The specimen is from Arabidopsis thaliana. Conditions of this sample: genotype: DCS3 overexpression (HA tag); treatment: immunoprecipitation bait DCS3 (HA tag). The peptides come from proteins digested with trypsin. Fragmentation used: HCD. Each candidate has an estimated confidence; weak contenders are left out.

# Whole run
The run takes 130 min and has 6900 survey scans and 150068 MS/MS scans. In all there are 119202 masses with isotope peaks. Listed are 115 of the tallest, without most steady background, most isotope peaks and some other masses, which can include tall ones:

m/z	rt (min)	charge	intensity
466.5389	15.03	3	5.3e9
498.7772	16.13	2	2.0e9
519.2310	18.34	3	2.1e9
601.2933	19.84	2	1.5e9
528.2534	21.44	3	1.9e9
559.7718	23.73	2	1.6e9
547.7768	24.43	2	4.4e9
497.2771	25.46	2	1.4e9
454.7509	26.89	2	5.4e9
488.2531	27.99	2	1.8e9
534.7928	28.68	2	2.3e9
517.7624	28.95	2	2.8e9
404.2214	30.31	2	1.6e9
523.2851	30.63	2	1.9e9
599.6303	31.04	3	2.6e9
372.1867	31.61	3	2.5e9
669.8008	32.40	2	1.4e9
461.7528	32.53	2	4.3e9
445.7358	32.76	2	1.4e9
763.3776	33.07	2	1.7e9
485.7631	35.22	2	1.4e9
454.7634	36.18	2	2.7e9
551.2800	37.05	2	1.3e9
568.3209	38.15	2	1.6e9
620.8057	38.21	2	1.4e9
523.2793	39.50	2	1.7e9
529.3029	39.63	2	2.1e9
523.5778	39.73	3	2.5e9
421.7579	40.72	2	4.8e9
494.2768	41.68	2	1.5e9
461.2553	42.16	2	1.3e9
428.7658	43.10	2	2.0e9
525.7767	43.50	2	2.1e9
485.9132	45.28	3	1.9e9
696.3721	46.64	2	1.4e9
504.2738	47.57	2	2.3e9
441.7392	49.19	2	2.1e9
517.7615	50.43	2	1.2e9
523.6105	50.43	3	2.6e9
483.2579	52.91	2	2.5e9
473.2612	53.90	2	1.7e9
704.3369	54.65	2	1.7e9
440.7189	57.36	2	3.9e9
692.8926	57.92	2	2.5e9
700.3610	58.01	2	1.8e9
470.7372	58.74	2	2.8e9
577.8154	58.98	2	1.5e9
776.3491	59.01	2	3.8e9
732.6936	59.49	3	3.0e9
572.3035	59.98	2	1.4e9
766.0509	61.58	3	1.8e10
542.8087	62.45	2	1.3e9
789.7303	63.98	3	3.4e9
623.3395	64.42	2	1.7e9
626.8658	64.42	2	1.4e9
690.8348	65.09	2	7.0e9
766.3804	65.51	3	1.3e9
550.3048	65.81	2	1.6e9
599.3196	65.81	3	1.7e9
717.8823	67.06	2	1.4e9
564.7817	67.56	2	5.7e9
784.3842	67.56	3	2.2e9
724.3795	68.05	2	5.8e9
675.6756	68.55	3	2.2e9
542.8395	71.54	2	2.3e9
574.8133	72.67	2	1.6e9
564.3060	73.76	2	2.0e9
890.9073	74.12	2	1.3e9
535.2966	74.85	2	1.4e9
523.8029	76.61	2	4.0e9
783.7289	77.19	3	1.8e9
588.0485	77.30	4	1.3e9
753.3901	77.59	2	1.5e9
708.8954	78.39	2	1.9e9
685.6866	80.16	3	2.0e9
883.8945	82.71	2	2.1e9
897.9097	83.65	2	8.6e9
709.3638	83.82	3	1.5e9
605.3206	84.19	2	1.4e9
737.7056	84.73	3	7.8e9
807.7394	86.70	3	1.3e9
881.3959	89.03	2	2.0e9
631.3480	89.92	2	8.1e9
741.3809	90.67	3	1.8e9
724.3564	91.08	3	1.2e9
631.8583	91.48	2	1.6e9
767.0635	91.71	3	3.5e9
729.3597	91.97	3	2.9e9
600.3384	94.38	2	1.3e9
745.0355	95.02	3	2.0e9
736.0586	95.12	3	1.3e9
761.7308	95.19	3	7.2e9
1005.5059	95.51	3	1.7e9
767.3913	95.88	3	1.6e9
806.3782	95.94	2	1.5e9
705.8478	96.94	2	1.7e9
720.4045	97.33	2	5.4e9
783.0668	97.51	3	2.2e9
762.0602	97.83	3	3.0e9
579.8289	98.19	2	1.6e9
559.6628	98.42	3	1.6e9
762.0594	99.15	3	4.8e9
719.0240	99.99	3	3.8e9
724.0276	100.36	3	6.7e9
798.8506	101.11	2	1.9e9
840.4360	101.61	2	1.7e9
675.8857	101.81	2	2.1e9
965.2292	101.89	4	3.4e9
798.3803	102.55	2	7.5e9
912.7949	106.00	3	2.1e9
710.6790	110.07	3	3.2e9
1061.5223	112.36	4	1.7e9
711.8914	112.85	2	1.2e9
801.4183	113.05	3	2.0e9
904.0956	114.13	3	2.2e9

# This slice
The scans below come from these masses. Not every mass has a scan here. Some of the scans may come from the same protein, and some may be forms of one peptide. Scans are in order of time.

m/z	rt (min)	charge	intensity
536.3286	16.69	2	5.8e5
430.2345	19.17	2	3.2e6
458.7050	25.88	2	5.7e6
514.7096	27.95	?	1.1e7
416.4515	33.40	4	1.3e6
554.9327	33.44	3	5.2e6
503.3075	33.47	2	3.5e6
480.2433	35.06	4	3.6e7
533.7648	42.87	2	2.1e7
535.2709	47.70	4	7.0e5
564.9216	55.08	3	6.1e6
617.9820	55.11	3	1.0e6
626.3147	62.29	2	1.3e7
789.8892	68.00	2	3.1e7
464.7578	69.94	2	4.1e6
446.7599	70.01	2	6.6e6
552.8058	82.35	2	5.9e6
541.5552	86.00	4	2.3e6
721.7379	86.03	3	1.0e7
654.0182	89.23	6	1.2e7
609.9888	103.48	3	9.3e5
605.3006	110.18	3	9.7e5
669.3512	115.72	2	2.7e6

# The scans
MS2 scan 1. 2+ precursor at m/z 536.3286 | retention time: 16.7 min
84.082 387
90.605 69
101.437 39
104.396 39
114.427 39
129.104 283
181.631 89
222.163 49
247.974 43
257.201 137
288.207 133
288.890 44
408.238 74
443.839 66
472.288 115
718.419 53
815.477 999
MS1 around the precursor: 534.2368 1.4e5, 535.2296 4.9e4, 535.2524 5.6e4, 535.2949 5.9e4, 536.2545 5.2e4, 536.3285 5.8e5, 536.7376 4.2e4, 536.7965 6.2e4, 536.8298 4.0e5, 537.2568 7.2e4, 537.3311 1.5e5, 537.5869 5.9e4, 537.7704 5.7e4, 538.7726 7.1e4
Annotation: 84.082 is immonium K-NH3, 257.201 is b2, 288.207 is y2, 408.238 is y7^2+, 472.288 is y8^2+, 718.419 is y6, 815.477 is y7
Best hit: KKPSTLEIR
Confidence in the match: high, 85%
Source protein: DExH-box ATP-dependent RNA helicase DExH14 (BRR2C, Q9FNQ1)

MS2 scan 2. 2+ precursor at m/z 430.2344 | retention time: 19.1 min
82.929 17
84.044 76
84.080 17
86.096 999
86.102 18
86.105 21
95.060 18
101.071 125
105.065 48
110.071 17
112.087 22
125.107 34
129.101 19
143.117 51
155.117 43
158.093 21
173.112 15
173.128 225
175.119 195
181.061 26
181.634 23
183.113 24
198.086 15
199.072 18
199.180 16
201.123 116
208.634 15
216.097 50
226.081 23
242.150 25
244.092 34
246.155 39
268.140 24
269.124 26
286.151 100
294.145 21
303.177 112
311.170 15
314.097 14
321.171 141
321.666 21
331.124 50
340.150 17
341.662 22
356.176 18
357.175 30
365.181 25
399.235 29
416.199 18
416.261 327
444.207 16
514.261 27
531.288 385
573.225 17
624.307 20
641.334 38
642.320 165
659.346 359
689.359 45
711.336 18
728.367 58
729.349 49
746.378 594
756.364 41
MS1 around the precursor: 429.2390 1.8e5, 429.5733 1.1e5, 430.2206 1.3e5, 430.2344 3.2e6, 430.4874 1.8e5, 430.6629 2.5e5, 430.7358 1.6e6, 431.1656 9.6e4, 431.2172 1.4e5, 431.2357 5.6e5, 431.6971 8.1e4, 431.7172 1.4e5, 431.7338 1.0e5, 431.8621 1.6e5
Annotation: 84.044 is immonium Q-NH3, 86.096 is immonium L/I, 101.071 is immonium Q, 112.087 is immonium R-NH3, 158.093 is y1-NH3, 173.128 is a2, 175.119 is y1, 183.113 is b2-H2O, 198.086 is int(SQ-H2O), 201.123 is b2, 216.097 is int(SQ), 242.150 is int(LQ), 244.092 is int(QD), 286.151 is y2-NH3, 303.177 is y2, 311.170 is b3-H2O, 321.171 is y5-H2O^2+, 321.666 is y5-NH3^2+, 331.124 is int(SQD), 357.175 is int(QDL), 365.181 is y6-NH3^2+, 399.235 is y3-NH3, 416.261 is y3, 444.207 is b4, 514.261 is y4-NH3, 531.288 is y4, 641.334 is y5-H2O, 642.320 is y5-NH3, 659.346 is y5, 728.367 is y6-H2O, 729.349 is y6-NH3, 746.378 is y6
Best hit: LSQDLQR
Confidence in the match: very high, 99%
Source protein: DExH-box ATP-dependent RNA helicase DExH14 (BRR2C, Q9FNQ1)

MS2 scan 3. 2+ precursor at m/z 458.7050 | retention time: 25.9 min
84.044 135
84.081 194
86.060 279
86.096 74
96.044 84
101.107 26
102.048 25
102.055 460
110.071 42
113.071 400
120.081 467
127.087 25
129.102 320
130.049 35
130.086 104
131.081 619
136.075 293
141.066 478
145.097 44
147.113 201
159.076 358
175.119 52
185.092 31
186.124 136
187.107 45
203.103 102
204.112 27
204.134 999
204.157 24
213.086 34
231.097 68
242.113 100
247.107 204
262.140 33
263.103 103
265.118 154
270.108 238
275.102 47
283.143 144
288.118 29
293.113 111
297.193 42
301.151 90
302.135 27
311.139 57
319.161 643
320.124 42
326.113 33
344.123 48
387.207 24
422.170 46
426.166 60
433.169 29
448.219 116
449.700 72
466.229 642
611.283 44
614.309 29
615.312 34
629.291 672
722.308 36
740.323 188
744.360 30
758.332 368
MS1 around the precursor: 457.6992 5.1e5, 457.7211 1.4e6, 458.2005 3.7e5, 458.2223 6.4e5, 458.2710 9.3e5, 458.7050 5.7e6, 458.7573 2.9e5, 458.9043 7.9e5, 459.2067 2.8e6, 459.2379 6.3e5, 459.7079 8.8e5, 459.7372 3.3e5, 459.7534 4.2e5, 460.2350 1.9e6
Annotation: 84.044 is immonium E-H2O, 84.081 is immonium K-NH3, 101.107 is immonium K, 102.055 is immonium E, 120.081 is immonium F, 129.102 is y1-H2O, 130.086 is y1-NH3, 131.081 is a2, 136.075 is immonium Y, 141.066 is b2-H2O, 147.113 is y1, 159.076 is b2, 186.124 is y2-H2O, 187.107 is y2-NH3, 203.103 is int(TE-CO), 204.134 is y2, 213.086 is int(TE-H2O), 231.097 is int(TE), 263.103 is int(FD), 265.118 is int(EY-CO), 270.108 is b3-H2O, 275.102 is int(EY-H2O), 283.143 is int(YF-CO), 288.118 is b3, 293.113 is int(EY), 301.151 is y3-H2O, 302.135 is y3-NH3, 311.139 is int(YF), 319.161 is y3, 320.124 is int(FDG), 426.166 is int(YFD), 433.169 is b4-H2O, 448.219 is y4-H2O, 449.700 is parent-H2O^2+, 466.229 is y4, 611.283 is y5-H2O, 629.291 is y5, 740.323 is y6-H2O, 758.332 is y6
Best hit: GTEYFDGK
Confidence in the match: very high, 99%
Source protein: DExH-box ATP-dependent RNA helicase DExH14 (BRR2C, Q9FNQ1)

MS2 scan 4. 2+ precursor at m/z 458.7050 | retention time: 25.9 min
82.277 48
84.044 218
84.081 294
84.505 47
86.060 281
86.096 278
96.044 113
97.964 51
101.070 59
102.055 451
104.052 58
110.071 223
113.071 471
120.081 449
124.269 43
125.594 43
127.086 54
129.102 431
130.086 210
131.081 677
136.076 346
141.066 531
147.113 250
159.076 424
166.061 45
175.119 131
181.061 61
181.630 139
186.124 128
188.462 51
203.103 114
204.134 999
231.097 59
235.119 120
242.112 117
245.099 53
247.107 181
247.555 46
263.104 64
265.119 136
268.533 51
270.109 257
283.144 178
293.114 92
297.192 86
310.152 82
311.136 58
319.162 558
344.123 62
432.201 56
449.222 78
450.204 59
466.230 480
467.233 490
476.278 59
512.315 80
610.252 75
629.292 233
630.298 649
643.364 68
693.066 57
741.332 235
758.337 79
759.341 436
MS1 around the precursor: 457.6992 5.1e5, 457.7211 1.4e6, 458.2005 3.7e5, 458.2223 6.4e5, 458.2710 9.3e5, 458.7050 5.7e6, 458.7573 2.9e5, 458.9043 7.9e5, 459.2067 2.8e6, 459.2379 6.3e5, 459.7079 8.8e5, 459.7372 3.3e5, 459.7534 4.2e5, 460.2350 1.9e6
Same precursor as scan 3 and at about the same time. The peaks in common include scan 3's b2, y1, y2, y3, y4, y5 and y6.
Annotation: 84.044 is immonium E-H2O, 84.081 is immonium K-NH3, 102.055 is immonium E, 120.081 is immonium F, 129.102 is y1-H2O, 130.086 is y1-NH3, 131.081 is a2, 136.076 is immonium Y, 141.066 is b2-H2O, 147.113 is y1, 159.076 is b2, 186.124 is y2-H2O, 203.103 is int(TE-CO), 204.134 is y2, 231.097 is int(TE), 263.104 is int(FD), 265.119 is int(EY-CO), 270.109 is b3-H2O, 293.114 is int(EY), 319.162 is y3, 466.230 is y4, 629.292 is y5, 758.337 is y6
Best hit: GTEYFDGK
Confidence in the match: very high, 99%
Source protein: DExH-box ATP-dependent RNA helicase DExH14 (BRR2C, Q9FNQ1)

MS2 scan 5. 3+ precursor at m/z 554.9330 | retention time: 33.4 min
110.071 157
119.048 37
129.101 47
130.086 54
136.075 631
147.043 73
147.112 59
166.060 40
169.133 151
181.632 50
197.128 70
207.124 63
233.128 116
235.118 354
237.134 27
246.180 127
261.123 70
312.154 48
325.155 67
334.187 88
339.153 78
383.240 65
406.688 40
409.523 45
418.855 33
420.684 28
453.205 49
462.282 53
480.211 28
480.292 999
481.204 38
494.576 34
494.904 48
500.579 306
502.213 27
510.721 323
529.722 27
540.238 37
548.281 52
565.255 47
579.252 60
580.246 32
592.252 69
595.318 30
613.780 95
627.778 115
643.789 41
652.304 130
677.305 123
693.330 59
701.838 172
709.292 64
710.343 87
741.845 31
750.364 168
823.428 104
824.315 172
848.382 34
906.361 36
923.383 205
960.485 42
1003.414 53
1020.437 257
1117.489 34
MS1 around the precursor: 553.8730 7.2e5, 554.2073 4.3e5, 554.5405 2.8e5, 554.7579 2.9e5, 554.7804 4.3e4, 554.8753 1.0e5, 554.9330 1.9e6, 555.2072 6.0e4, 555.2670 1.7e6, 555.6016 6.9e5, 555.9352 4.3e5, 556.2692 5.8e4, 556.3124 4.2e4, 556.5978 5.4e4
Annotation: 110.071 is immonium H, 129.101 is y1-H2O, 130.086 is y1-NH3, 136.075 is immonium Y, 147.112 is y1, 169.133 is int(PV-CO), 197.128 is int(PV), 207.124 is int(PH-CO), 233.128 is a2, 235.118 is int(PH), 237.134 is int(HV), 246.180 is y2, 261.123 is b2, 312.154 is int(PVD), 334.187 is int(PHV), 383.240 is y3, 420.684 is b7^2+, 462.282 is y4-H2O, 480.292 is y4, 481.204 is int(HLDD), 500.579 is y13^3+, 540.238 is int(PVDNN), 592.252 is b10^2+, 595.318 is y5, 643.789 is y11-NH3^2+, 652.304 is y11^2+, 701.838 is y12^2+, 710.343 is y6, 741.845 is y13-NH3^2+, 750.364 is y13^2+, 823.428 is y7, 960.485 is y8
Best hit: YPVDNNHLDDPHVK
Confidence in the match: very high, 99%
Source protein: DExH-box ATP-dependent RNA helicase DExH14 (BRR2C, Q9FNQ1)

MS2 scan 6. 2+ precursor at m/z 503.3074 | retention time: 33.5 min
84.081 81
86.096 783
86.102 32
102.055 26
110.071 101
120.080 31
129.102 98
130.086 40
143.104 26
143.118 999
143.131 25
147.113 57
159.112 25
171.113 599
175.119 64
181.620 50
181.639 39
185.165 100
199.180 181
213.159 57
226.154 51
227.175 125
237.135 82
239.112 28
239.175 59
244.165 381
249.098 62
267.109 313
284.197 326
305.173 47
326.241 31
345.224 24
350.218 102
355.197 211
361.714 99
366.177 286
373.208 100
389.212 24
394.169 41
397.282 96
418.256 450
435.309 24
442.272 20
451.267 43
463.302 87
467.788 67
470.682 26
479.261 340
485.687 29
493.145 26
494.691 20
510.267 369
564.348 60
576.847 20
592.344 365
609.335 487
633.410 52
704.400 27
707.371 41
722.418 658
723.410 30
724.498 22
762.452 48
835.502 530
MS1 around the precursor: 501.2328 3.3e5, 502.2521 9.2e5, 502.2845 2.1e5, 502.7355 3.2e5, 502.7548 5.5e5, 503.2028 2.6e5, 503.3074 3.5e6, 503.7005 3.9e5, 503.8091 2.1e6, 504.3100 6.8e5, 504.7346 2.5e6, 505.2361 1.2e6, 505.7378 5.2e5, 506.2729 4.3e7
Annotation: 84.081 is immonium K-NH3, 86.096 is immonium L/I, 102.055 is immonium E, 110.071 is immonium H, 129.102 is y1-H2O, 130.086 is y1-NH3, 143.118 is a2, 147.113 is y1, 171.113 is b2, 185.165 is int(VI-CO), 199.180 is int(IL-CO), 213.159 is int(VI), 226.154 is y2-H2O, 227.175 is int(IL), 237.135 is int(VH), 239.112 is int(HE-CO), 244.165 is y2, 249.098 is int(HE-H2O), 267.109 is int(HE), 284.197 is b3, 305.173 is y5^2+, 326.241 is int(VIL), 350.218 is int(LVH), 355.197 is y3-H2O, 361.714 is y6^2+, 366.177 is int(VHE), 373.208 is y3, 397.282 is b4, 418.256 is y7^2+, 463.302 is int(ILVH), 467.788 is y8^2+, 479.261 is int(LVHE), 510.267 is y4, 609.335 is y5, 633.410 is b6, 722.418 is y6, 762.452 is b7, 835.502 is y7
Best hit: AVILVHEPK
Confidence in the match: very high, 99%
Source protein: DExH-box ATP-dependent RNA helicase DExH14 (BRR2C, Q9FNQ1)

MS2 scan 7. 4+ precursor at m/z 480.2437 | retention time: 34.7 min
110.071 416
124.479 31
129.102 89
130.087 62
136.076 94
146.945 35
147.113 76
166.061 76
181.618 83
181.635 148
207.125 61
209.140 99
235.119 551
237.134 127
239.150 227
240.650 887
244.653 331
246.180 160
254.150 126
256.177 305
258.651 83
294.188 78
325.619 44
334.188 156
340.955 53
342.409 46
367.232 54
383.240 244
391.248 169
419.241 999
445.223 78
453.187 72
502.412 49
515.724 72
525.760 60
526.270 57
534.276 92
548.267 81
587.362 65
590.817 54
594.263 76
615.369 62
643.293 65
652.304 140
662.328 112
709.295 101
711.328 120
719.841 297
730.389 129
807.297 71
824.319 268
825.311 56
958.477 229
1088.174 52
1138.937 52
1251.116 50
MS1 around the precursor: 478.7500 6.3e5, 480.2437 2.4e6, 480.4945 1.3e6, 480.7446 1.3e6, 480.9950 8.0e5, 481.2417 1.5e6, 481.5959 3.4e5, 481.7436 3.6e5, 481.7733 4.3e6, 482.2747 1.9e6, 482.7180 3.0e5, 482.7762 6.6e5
Relative to scan 5, the neutral mass is about 255.17 Da heavier. Shared peaks include that scan's y1, y2, y3 and y11^2+. Moved by the same mass, divided by the ion's charge: scan 5's b7^2+ to 548.267 (b9^2+ here), b10^2+ to 719.841 (b12^2+ here).
Annotation: 110.071 is immonium H, 129.102 is y1-H2O, 130.087 is y1-NH3, 136.076 is immonium Y, 147.113 is y1, 207.125 is int(PH-CO), 209.140 is int(HV-CO), 235.119 is int(PH), 237.134 is int(HV), 239.150 is b2-NH3, 240.650 is y4^2+, 246.180 is y2, 256.177 is b2, 258.651 is b4^2+, 334.188 is int(PHV), 383.240 is y3, 391.248 is a3, 419.241 is b3, 548.267 is b9^2+, 615.369 is b5, 643.293 is y11-H2O^2+, 652.304 is y11^2+, 662.328 is b11^2+, 711.328 is b12-NH3^2+, 719.841 is b12^2+, 730.389 is b6, 958.477 is b8
Best hit: VRYPVDNNHLDDPHVK
Confidence in the match: very high, 99%
Source protein: DExH-box ATP-dependent RNA helicase DExH14 (BRR2C, Q9FNQ1)

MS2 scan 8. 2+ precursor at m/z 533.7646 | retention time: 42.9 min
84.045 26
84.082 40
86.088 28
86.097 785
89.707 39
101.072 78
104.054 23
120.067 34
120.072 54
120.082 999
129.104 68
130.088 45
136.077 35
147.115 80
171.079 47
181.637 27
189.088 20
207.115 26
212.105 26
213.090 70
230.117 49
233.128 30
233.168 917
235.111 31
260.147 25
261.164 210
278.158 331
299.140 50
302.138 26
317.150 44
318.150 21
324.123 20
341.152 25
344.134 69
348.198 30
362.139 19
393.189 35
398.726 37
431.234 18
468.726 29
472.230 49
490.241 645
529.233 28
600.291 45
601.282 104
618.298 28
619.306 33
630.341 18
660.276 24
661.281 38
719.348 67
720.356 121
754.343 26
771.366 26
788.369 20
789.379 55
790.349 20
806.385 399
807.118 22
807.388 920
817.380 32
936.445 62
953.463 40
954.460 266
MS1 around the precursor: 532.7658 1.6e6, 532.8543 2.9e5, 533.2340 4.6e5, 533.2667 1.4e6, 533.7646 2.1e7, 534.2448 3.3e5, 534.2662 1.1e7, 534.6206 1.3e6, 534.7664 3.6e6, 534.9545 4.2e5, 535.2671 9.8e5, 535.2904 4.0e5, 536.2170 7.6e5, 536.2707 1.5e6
Annotation: 84.045 is immonium Q-NH3, 84.082 is immonium K-NH3, 86.097 is immonium L/I, 101.072 is immonium Q, 104.054 is immonium M, 120.082 is immonium F, 129.104 is y1-H2O, 130.088 is y1-NH3, 147.115 is y1, 171.079 is int(ST-H2O), 189.088 is int(ST), 207.115 is int(FS-CO), 212.105 is int(TQ-H2O), 213.090 is int(PD), 230.117 is int(TQ), 233.168 is a2, 235.111 is int(FS), 260.147 is y2-H2O, 261.164 is b2, 278.158 is y2, 299.140 is int(STQ-H2O), 317.150 is int(STQ), 341.152 is int(QPD), 344.134 is int(PDM), 348.198 is b3, 393.189 is y3, 431.234 is b4-H2O, 472.230 is y4-H2O, 490.241 is y4, 600.291 is y5-H2O, 601.282 is y5-NH3, 618.298 is y5, 719.348 is y6, 788.369 is y7-H2O, 789.379 is b7, 806.385 is y7, 953.463 is y8
Best hit: LFSTQPDMK
Confidence in the match: very high, 99%
Source protein: DExH-box ATP-dependent RNA helicase DExH14 (BRR2C, Q9FNQ1)

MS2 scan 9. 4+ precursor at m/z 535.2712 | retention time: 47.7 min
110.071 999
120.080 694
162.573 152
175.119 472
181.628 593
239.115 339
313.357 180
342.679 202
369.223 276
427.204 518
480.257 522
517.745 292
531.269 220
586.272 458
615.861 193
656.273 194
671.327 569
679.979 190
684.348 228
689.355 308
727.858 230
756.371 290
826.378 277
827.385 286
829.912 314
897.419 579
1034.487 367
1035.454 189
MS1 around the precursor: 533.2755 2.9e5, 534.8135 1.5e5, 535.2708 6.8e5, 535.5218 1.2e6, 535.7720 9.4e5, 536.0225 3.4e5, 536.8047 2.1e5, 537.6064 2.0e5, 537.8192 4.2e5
Annotation: 110.071 is immonium H, 120.080 is immonium F, 175.119 is y1, 239.115 is b2, 342.679 is b6^2+, 427.204 is y3, 480.257 is b4, 517.745 is y9^2+, 586.272 is y10^2+, 656.273 is y5, 671.327 is y12^2+, 684.348 is b6, 727.858 is y13^2+, 756.371 is y14^2+, 826.378 is y7, 827.385 is y7 isotope, 829.912 is y15^2+, 897.419 is y8, 1034.487 is y9
Best hit: HTLQFGIGLHHAGLNDHDR
Confidence in the match: very high, 99%
Source protein: DExH-box ATP-dependent RNA helicase DExH14 (BRR2C, Q9FNQ1)

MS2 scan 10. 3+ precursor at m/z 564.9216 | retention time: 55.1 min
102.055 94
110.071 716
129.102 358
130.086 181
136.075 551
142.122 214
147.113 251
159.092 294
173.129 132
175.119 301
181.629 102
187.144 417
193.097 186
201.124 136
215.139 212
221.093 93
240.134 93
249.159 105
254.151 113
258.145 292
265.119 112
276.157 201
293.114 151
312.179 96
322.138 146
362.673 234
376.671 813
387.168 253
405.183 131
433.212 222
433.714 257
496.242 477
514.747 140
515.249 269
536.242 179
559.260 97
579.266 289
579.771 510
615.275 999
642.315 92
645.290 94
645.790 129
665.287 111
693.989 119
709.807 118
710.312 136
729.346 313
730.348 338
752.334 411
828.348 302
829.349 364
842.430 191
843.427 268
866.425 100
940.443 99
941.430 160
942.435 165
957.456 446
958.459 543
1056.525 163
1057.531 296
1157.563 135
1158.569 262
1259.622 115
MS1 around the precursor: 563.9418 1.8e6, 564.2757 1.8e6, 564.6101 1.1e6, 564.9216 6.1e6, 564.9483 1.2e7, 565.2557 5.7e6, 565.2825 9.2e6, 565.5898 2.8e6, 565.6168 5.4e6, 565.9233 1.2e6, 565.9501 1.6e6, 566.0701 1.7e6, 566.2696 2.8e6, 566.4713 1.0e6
Annotation: 102.055 is immonium E, 110.071 is immonium H, 129.102 is y1-H2O, 130.086 is y1-NH3, 136.075 is immonium Y, 147.113 is y1, 258.145 is y2-H2O, 276.157 is y2, 376.671 is b6^2+, 387.168 is b3, 433.212 is b7^2+, 514.747 is b8^2+, 536.242 is y4, 579.266 is b9^2+, 615.275 is b5, 645.290 is y10-NH3^2+, 645.790 is y10-NH3^2+ isotope, 665.287 is y5, 752.334 is b6, 828.348 is y6, 941.430 is y7, 942.435 is y7 isotope
Best hit: RDDLDHLYEMEEK
Confidence in the match: very high, 99%
Source protein: DExH-box ATP-dependent RNA helicase DExH14 (BRR2C, Q9FNQ1)

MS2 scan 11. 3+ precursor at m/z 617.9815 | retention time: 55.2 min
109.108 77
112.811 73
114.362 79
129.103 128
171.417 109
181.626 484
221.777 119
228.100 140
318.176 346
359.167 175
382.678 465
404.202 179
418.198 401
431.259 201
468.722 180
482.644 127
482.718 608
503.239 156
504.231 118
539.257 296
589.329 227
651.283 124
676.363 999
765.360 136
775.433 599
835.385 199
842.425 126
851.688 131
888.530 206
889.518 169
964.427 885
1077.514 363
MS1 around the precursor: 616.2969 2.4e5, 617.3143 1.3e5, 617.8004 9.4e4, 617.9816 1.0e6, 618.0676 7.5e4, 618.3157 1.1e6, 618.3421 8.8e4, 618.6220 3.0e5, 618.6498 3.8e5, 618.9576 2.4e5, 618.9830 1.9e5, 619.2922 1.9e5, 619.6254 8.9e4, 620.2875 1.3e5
Annotation: 129.103 is y1-H2O, 318.176 is y3, 382.678 is b6^2+, 418.198 is b7^2+, 431.259 is y4, 482.718 is b8^2+, 503.239 is b4, 539.257 is b9^2+, 589.329 is y6, 676.363 is y7, 775.433 is y8, 835.385 is b7, 888.530 is y9, 964.427 is b8, 1077.514 is b9
Best hit: LHDHFNAEIVSGTIGNK
Confidence in the match: very high, 99%
Source protein: DExH-box ATP-dependent RNA helicase DExH14 (BRR2C, Q9FNQ1)

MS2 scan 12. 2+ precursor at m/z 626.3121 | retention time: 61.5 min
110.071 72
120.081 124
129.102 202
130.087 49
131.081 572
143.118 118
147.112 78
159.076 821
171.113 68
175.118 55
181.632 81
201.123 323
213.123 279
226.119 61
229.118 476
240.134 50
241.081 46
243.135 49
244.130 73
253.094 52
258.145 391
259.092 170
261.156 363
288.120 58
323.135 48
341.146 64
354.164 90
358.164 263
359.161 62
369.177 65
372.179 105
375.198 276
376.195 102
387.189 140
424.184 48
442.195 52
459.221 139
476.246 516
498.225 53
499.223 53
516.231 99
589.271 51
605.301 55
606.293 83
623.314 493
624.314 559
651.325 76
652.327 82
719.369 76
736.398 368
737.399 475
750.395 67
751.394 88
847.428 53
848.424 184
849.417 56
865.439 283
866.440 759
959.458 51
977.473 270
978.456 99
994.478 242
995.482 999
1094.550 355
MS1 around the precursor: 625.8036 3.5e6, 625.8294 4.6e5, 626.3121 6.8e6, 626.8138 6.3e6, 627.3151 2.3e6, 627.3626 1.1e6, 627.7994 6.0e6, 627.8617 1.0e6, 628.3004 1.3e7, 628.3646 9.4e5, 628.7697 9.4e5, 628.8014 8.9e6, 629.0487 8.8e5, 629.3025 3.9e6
Annotation: 120.081 is immonium F, 129.102 is y1-H2O, 130.087 is y1-NH3, 131.081 is a2, 143.118 is int(AV-CO), 147.112 is y1, 159.076 is b2, 171.113 is int(AV), 201.123 is int(VE-CO), 229.118 is int(VE), 240.134 is b3-H2O, 241.081 is int(EE-H2O), 243.135 is int(EL), 244.130 is y2-NH3, 258.145 is b3, 259.092 is int(EE), 261.156 is y2, 354.164 is int(EEL-H2O), 369.177 is b4-H2O, 372.179 is int(EEL), 375.198 is y3, 387.189 is b4, 459.221 is y4-NH3, 476.246 is y4, 516.231 is b5, 605.301 is y5-H2O, 606.293 is y5-NH3, 623.314 is y5, 719.369 is y6-NH3, 736.398 is y6, 847.428 is y7-H2O, 865.439 is y7, 994.478 is y8
Best hit: SAVEELFTNNK
Confidence in the match: very high, 99%
Source protein: DExH-box ATP-dependent RNA helicase DExH14 (BRR2C, Q9FNQ1)

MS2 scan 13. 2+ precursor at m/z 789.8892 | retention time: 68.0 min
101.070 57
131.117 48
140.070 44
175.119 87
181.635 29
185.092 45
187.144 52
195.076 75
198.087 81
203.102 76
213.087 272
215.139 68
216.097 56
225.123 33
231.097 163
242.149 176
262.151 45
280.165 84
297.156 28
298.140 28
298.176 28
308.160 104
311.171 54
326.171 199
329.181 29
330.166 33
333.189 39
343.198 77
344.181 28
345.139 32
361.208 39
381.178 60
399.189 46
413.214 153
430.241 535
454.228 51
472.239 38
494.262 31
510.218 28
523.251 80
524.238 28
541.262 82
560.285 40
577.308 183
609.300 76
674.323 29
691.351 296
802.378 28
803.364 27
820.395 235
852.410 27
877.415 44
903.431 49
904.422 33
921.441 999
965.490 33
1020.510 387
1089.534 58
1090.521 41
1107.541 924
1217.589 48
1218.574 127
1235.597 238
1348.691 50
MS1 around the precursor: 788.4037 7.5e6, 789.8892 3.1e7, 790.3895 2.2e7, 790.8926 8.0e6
Annotation: 101.070 is immonium Q, 175.119 is y1, 187.144 is int(TL-CO), 198.087 is int(QS-H2O), 203.102 is a2, 213.087 is b2-H2O, 215.139 is int(TL), 216.097 is int(QS), 231.097 is b2, 242.149 is int(LQ), 262.151 is y2, 311.171 is int(LQS-H2O), 326.171 is b3-H2O, 329.181 is int(LQS), 330.166 is int(VTE), 333.189 is y3, 343.198 is int(TLQ), 344.181 is b3, 345.139 is int(TEN), 413.214 is y4-NH3, 430.241 is y4, 454.228 is b4-H2O, 472.239 is b4, 541.262 is b5-H2O, 560.285 is y5-NH3, 577.308 is y5, 609.300 is y11-H2O^2+, 674.323 is y6-NH3, 691.351 is y6, 802.378 is y7-H2O, 803.364 is y7-NH3, 820.395 is y7, 903.431 is y8-H2O, 904.422 is y8-NH3, 921.441 is y8, 1020.510 is y9, 1089.534 is y10-H2O, 1090.521 is y10-NH3, 1107.541 is y10, 1217.589 is y11-H2O, 1218.574 is y11-NH3, 1235.597 is y11, 1348.691 is y12
Best hit: ETLQSVTENFPASR
Confidence in the match: very high, 99%
Source protein: DExH-box ATP-dependent RNA helicase DExH14 (BRR2C, Q9FNQ1)

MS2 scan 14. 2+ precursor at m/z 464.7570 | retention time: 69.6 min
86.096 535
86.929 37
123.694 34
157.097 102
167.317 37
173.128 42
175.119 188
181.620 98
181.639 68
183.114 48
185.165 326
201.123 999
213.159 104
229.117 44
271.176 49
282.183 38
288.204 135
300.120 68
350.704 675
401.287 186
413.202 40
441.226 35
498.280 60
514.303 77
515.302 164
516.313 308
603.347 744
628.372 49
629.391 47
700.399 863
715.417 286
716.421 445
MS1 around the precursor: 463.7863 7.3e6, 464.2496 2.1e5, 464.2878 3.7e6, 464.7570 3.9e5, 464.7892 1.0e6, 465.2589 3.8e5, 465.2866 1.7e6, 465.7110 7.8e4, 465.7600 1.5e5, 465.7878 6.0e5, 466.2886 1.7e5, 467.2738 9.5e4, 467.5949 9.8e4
Annotation: 86.096 is immonium L/I, 175.119 is y1, 201.123 is a2, 229.117 is b2, 271.176 is y2-NH3, 288.204 is y2, 300.120 is int(PSD), 350.704 is y6^2+, 401.287 is y3, 413.202 is b4, 516.313 is y4, 603.347 is y5, 700.399 is y6
Best hit: DLPSDILR
Confidence in the match: high, 95%
Source protein: DExH-box ATP-dependent RNA helicase DExH14 (BRR2C, Q9FNQ1)

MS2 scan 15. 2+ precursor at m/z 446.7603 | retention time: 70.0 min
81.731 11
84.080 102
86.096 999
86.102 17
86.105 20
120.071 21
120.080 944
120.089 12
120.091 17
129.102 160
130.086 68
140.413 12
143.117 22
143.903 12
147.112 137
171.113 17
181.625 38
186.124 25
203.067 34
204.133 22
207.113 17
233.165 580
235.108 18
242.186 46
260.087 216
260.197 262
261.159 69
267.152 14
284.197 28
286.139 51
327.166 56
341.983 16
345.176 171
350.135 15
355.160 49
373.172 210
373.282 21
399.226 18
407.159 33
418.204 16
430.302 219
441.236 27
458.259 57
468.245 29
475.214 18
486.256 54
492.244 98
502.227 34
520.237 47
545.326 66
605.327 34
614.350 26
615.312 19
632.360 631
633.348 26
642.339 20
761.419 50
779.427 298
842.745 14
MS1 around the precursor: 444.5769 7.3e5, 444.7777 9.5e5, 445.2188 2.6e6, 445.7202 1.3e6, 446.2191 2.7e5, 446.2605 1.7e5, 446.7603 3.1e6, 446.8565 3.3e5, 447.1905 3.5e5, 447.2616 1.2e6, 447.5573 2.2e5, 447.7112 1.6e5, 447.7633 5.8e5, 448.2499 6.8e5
Annotation: 84.080 is immonium K-NH3, 86.096 is immonium L/I, 120.080 is immonium F, 129.102 is y1-H2O, 130.086 is y1-NH3, 143.117 is int(GL-CO), 147.112 is y1, 171.113 is int(GL), 203.067 is int(SD), 207.113 is int(FS-CO), 233.165 is a2, 235.108 is int(FS), 242.186 is y2-H2O, 260.087 is int(SDG), 260.197 is y2, 261.159 is b2, 284.197 is int(GLL), 286.139 is int(DGL), 350.135 is int(FSD), 373.172 is int(SDGL), 373.282 is y3, 399.226 is int(DGLL), 430.302 is y4, 492.244 is a5, 502.227 is b5-H2O, 520.237 is b5, 545.326 is y5, 614.350 is y6-H2O, 615.312 is b6-H2O, 632.360 is y6, 761.419 is y7-H2O, 779.427 is y7
Best hit: LFSDGLLK
Confidence in the match: very high, 99%
Source protein: DExH-box ATP-dependent RNA helicase DExH14 (BRR2C, Q9FNQ1)

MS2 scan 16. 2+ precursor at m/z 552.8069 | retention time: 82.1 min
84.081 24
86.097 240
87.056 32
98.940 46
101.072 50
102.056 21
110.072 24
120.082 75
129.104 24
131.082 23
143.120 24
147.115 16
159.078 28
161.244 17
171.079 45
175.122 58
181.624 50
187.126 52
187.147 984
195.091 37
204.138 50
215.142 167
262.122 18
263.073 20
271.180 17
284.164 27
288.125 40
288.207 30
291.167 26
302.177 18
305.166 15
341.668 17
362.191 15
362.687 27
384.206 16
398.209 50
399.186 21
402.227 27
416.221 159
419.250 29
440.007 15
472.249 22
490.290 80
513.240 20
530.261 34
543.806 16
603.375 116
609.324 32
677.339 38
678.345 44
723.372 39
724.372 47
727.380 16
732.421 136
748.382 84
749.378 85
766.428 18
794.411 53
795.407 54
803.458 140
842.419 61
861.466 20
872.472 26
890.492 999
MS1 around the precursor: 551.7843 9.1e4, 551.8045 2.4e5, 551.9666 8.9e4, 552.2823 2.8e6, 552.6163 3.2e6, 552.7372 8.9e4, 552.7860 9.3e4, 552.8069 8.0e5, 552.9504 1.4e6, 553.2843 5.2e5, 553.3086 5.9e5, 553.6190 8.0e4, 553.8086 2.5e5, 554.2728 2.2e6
Annotation: 86.097 is immonium L/I, 102.056 is immonium E, 131.082 is int(SA-CO), 159.078 is int(SA), 175.122 is y1, 187.147 is a2, 215.142 is b2, 271.180 is y2-NH3, 284.164 is b3-H2O, 288.125 is int(SAE), 288.207 is y2, 302.177 is b3, 419.250 is y3, 490.290 is y4, 543.806 is parent-H2O^2+, 603.375 is y5, 732.421 is y6, 803.458 is y7, 890.492 is y8
Best hit: TISAELAMLR
Confidence in the match: very high, 99%
Source protein: DExH-box ATP-dependent RNA helicase DExH14 (BRR2C, Q9FNQ1)
Further peaks fit a co-eluting peptide: GHFGPINALAFNPDGK (3+, m/z 552.28): 147.115 is y1, 195.091 is b2, 204.138 is y2, 399.186 is b4, 416.221 is y4, 609.324 is b6, 677.339 is y6, 723.372 is b7, 794.411 is b8, 861.466 is y8

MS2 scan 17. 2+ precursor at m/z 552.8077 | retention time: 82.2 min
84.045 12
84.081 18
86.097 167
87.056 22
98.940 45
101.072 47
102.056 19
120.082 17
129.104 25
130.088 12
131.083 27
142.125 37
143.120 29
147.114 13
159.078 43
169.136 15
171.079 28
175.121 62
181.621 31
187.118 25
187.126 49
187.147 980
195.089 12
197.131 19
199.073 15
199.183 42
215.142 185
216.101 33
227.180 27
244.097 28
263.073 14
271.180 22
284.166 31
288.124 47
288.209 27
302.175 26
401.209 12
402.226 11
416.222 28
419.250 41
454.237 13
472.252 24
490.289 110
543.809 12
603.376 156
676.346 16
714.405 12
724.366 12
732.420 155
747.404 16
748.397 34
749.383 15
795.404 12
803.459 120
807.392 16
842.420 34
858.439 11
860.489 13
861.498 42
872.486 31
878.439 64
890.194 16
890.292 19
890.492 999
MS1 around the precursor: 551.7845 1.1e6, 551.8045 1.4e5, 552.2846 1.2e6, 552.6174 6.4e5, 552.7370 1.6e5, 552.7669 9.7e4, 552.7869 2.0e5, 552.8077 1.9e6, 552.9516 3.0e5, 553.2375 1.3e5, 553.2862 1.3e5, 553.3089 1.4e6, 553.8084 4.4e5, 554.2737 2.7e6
Same precursor as scan 16 and at about the same time. The peaks in common include scan 16's y1, y2, y3, y4, y5, y6, y7 and y8.
Annotation: 84.045 is immonium E-H2O, 86.097 is immonium L/I, 102.056 is immonium E, 131.083 is int(SA-CO), 159.078 is int(SA), 175.121 is y1, 187.147 is a2, 197.131 is b2-H2O, 215.142 is b2, 271.180 is y2-NH3, 284.166 is b3-H2O, 288.124 is int(SAE), 288.209 is y2, 302.175 is b3, 401.209 is int(ISAE), 419.250 is y3, 490.289 is y4, 543.809 is parent-H2O^2+, 603.376 is y5, 714.405 is y6-H2O, 732.420 is y6, 803.459 is y7, 872.486 is y8-H2O, 890.492 is y8
Best hit: TISAELAMLR
Confidence in the match: very high, 99%
Source protein: DExH-box ATP-dependent RNA helicase DExH14 (BRR2C, Q9FNQ1)

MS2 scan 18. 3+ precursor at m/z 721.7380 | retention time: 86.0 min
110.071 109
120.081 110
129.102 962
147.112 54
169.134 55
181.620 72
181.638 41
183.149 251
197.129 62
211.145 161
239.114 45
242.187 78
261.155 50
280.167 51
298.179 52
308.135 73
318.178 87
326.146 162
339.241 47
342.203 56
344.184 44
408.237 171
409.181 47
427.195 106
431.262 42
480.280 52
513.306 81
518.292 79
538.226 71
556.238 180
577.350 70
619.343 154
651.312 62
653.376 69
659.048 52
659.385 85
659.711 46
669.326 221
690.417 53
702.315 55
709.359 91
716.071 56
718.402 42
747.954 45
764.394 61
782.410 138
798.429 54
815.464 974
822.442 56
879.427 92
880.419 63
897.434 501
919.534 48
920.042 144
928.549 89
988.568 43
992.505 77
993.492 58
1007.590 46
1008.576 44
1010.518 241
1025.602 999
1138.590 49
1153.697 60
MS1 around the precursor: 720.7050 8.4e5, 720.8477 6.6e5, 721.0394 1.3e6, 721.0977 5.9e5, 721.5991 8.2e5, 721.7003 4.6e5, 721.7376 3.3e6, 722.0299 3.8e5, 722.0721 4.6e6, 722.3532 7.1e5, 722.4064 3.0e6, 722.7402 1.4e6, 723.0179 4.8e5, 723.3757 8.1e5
Annotation: 110.071 is immonium H, 129.102 is y1-H2O, 147.112 is y1, 169.134 is int(PV-CO), 183.149 is int(PL-CO), 197.129 is int(PV), 211.145 is int(PL), 239.114 is int(HT), 242.187 is int(LK), 261.155 is y2, 280.167 is int(PVT-H2O), 298.179 is int(PVT), 308.135 is b3-H2O, 318.178 is y3, 326.146 is b3, 339.241 is int(LKP), 342.203 is int(LLD), 344.184 is int(TEL), 408.237 is y8^2+, 409.181 is b4-H2O, 427.195 is b4, 431.262 is y4, 513.306 is y10^2+, 518.292 is y5, 538.226 is b5-H2O, 556.238 is b5, 577.350 is y11^2+, 619.343 is y6, 651.312 is b6-H2O, 659.048 is y18^3+, 659.385 is y18^3+ isotope, 669.326 is b6, 716.071 is parent-NH3^3+, 718.402 is y7, 747.954 is y14^2+, 764.394 is b7-H2O, 782.410 is b7, 798.429 is y8-NH3, 815.464 is y8, 879.427 is b8-H2O, 897.434 is b8, 919.534 is y17^2+, 928.549 is y9, 992.505 is b9-H2O, 1007.590 is y10-H2O, 1008.576 is y10-NH3, 1010.518 is b9, 1025.602 is y10, 1153.697 is y11
Best hit: TSHTELLDLKPLPVTSLGNK
Confidence in the match: very high, 99%
Source protein: DExH-box ATP-dependent RNA helicase DExH14 (BRR2C, Q9FNQ1)

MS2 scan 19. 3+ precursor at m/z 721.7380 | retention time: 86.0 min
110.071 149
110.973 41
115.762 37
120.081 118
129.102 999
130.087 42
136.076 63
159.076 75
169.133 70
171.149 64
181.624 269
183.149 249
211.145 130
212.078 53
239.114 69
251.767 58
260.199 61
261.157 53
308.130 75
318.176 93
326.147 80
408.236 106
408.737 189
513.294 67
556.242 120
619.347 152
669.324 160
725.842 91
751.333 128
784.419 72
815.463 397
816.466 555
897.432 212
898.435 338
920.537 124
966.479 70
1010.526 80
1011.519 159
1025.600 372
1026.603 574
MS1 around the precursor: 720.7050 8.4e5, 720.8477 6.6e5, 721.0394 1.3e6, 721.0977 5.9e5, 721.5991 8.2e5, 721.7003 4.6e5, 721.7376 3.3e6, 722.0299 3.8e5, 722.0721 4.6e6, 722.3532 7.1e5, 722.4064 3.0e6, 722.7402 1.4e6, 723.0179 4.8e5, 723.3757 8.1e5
The same precursor as scan 18 and at about the same time. Recurring here: scan 18's b8, b9, y2, y3, y6, y8, y8^2+ and y10.
Annotation: 110.071 is immonium H, 129.102 is y1-H2O, 130.087 is y1-NH3, 261.157 is y2, 308.130 is b3-H2O, 318.176 is y3, 326.147 is b3, 408.236 is y8^2+, 556.242 is b5, 619.347 is y6, 669.324 is b6, 815.463 is y8, 897.432 is b8, 1010.526 is b9, 1025.600 is y10
Best hit: TSHTELLDLKPLPVTSLGNK
Confidence in the match: very high, 99%
Source protein: DExH-box ATP-dependent RNA helicase DExH14 (BRR2C, Q9FNQ1)

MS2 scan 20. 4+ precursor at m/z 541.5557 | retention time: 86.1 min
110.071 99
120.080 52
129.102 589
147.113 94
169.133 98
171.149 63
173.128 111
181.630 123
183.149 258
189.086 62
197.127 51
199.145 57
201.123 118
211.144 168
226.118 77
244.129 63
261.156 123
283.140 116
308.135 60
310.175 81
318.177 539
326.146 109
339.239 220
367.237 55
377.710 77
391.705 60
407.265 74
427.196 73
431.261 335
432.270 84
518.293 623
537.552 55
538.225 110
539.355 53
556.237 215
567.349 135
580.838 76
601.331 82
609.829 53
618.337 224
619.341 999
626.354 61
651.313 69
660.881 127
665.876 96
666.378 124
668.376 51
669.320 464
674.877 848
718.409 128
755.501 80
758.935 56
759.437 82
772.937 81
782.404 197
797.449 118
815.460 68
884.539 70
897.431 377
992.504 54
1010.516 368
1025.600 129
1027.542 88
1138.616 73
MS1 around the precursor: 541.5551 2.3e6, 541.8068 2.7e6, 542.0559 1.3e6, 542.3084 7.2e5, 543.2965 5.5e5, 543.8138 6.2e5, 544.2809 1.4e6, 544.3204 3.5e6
The same neutral mass as scan 18, in a different charge state and at about the same time. The peaks in common include that scan's y2, y3, y4, y5, y6, y7, y8 and y10.
Annotation: 110.071 is immonium H, 129.102 is y1-H2O, 147.113 is y1, 169.133 is int(PV-CO), 173.128 is int(VT-CO), 183.149 is int(PL-CO), 189.086 is b2, 197.127 is int(PV), 201.123 is int(VT), 211.144 is int(PL), 244.129 is y2-NH3, 261.156 is y2, 308.135 is b3-H2O, 310.175 is y6^2+, 318.177 is y3, 326.146 is b3, 339.239 is int(LKP), 391.705 is b7^2+, 407.265 is int(PLPV), 427.196 is b4, 431.261 is y4, 518.293 is y5, 538.225 is b5-H2O, 556.237 is b5, 601.331 is y6-H2O, 618.337 is b11^2+, 619.341 is y6, 651.313 is b6-H2O, 665.876 is b12-H2O^2+, 666.378 is b12-H2O^2+ isotope, 669.320 is b6, 674.877 is b12^2+, 718.409 is y7, 772.937 is b14^2+, 782.404 is b7, 797.449 is y8-H2O, 815.460 is y8, 897.431 is b8, 992.504 is b9-H2O, 1010.516 is b9, 1025.600 is y10, 1138.616 is b10
Best hit: TSHTELLDLKPLPVTSLGNK
Confidence in the match: very high, 99%
Source protein: DExH-box ATP-dependent RNA helicase DExH14 (BRR2C, Q9FNQ1)

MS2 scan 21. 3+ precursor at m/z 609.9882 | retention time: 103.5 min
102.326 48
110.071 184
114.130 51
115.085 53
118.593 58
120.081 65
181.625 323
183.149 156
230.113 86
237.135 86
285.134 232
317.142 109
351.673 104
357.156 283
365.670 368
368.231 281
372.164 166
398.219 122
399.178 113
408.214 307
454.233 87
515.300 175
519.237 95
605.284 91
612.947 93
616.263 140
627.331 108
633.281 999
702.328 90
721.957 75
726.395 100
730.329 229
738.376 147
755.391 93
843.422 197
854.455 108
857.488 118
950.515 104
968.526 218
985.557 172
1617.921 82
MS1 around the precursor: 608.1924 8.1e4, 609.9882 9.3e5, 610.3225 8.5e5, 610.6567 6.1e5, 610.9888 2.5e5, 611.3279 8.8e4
Annotation: 110.071 is immonium H, 120.081 is immonium F, 230.113 is int(QT), 237.135 is int(HV), 285.134 is int(HF), 317.142 is b5^2+, 357.156 is b6-NH3^2+, 365.670 is b6^2+, 368.231 is y3, 372.164 is b3, 398.219 is int(IFH), 399.178 is int(HFN), 515.300 is y4, 519.237 is b4, 605.284 is a5, 616.263 is b5-NH3, 633.281 is b5, 730.329 is b6, 843.422 is b7, 857.488 is y7, 968.526 is y8-NH3, 985.557 is y8
Best hit: FSHFNPIQTQIFHVL
Confidence in the match: very high, 99%
Source protein: DExH-box ATP-dependent RNA helicase DExH14 (BRR2C, Q9FNQ1)

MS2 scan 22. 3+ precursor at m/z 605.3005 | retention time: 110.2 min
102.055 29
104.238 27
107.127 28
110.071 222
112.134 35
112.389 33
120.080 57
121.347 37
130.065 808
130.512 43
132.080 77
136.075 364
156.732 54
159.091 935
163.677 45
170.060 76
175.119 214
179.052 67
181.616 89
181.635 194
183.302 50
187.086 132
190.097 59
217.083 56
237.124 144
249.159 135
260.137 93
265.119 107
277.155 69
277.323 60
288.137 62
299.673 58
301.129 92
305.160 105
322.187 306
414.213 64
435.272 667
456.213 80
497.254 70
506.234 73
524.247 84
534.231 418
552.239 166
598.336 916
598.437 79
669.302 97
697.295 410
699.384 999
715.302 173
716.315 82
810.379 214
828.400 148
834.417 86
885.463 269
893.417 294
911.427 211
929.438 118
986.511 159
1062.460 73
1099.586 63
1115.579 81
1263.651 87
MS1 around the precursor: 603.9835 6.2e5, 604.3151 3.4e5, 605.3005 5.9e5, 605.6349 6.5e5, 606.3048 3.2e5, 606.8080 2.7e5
Annotation: 102.055 is a1, 110.071 is immonium H, 120.080 is immonium F, 136.075 is immonium Y, 159.091 is immonium W, 175.119 is y1, 217.083 is a2, 237.124 is int(TY-CO), 249.159 is int(YL-CO), 265.119 is int(TY), 277.155 is int(YL), 288.137 is int(TW), 299.673 is y4^2+, 301.129 is int(HY), 305.160 is y2-NH3, 322.187 is y2, 414.213 is int(HYL), 435.272 is y3, 456.213 is b8-H2O^2+, 524.247 is a5, 534.231 is b5-H2O, 552.239 is b5, 598.336 is y4, 697.295 is b6-H2O, 699.384 is y5, 715.302 is b6, 810.379 is b7-H2O, 828.400 is b7, 834.417 is y13-NH3^2+, 885.463 is y6, 911.427 is b8-H2O, 929.438 is b8, 986.511 is y7, 1099.586 is y8
Best hit: EDAVHYLTWTYLFR
Confidence in the match: very high, 99%
Source protein: DExH-box ATP-dependent RNA helicase DExH14 (BRR2C, Q9FNQ1)

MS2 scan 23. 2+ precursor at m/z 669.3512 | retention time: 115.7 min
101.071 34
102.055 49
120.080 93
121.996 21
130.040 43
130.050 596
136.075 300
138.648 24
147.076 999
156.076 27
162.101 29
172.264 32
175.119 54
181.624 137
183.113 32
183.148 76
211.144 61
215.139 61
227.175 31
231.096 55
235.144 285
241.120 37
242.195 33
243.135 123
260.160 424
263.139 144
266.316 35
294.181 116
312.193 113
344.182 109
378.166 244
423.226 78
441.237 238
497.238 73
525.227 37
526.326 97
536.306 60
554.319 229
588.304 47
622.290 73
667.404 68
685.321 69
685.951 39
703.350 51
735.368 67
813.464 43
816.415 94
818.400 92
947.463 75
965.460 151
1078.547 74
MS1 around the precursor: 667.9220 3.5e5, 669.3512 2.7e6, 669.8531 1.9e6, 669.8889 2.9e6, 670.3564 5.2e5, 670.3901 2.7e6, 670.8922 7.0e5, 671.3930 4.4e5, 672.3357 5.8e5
Annotation: 101.071 is immonium Q, 102.055 is immonium E, 120.080 is immonium F, 130.050 is y1-NH3, 136.075 is immonium Y, 147.076 is y1, 183.148 is int(PL-CO), 211.144 is int(PL), 215.139 is int(LT), 227.175 is int(IL), 231.096 is int(TE), 235.144 is a2, 243.135 is y2-NH3, 260.160 is y2, 263.139 is b2, 294.181 is int(PLT-H2O), 312.193 is int(PLT), 344.182 is int(LTE), 378.166 is b3, 441.237 is int(PLTE), 497.238 is a4, 525.227 is b4, 554.319 is int(PLTEI), 622.290 is b5, 667.404 is int(PLTEIL), 735.368 is b6, 813.464 is y7, 818.400 is b7-H2O, 965.460 is b8, 1078.547 is b9
Best hit: YVDFPLTEILQ
Confidence in the match: very high, 99%
Source protein: DExH-box ATP-dependent RNA helicase DExH14 (BRR2C, Q9FNQ1)

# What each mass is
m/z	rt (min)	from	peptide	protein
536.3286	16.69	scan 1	KKPSTLEIR	BRR2C
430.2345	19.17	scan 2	LSQDLQR	BRR2C
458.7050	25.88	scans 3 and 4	GTEYFDGK	BRR2C
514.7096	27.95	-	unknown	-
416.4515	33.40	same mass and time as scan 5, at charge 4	YPVDNNHLDDPHVK	BRR2C
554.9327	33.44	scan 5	YPVDNNHLDDPHVK	BRR2C
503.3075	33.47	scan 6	AVILVHEPK	BRR2C
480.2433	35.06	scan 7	VRYPVDNNHLDDPHVK	BRR2C
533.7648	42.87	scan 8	LFSTQPDMK	BRR2C
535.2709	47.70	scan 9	HTLQFGIGLHHAGLNDHDR	BRR2C
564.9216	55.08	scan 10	RDDLDHLYEMEEK	BRR2C
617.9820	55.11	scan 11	LHDHFNAEIVSGTIGNK	BRR2C
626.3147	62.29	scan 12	SAVEELFTNNK	BRR2C
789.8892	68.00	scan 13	ETLQSVTENFPASR	BRR2C
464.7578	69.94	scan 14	DLPSDILR	BRR2C
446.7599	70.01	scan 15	LFSDGLLK	BRR2C
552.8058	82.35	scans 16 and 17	TISAELAMLR	BRR2C
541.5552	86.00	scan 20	TSHTELLDLKPLPVTSLGNK	BRR2C
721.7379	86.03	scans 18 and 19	TSHTELLDLKPLPVTSLGNK	BRR2C
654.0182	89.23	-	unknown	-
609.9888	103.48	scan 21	FSHFNPIQTQIFHVL	BRR2C
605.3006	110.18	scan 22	EDAVHYLTWTYLFR	BRR2C
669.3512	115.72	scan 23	YVDFPLTEILQ	BRR2C

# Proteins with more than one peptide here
- Scans 1, 2, 3, 4, 5, 6, 7, 8, 9, 10, 11, 12, 13, 14, 15, 16, 17, 18, 19, 20, 21, 22 and 23: 19 peptides of DExH-box ATP-dependent RNA helicase DExH14 (BRR2C, Q9FNQ1). These scans cover residues 827-834, 1163-1170, 1176-1188, 1326-1345, 1353-1367, 1385-1403, 1639-1668, 1693-1700, 1704-1714, 1730-1738, 1760-1790, 1902-1917, 2020-2040 and 2059-2067 of its 2157 residues.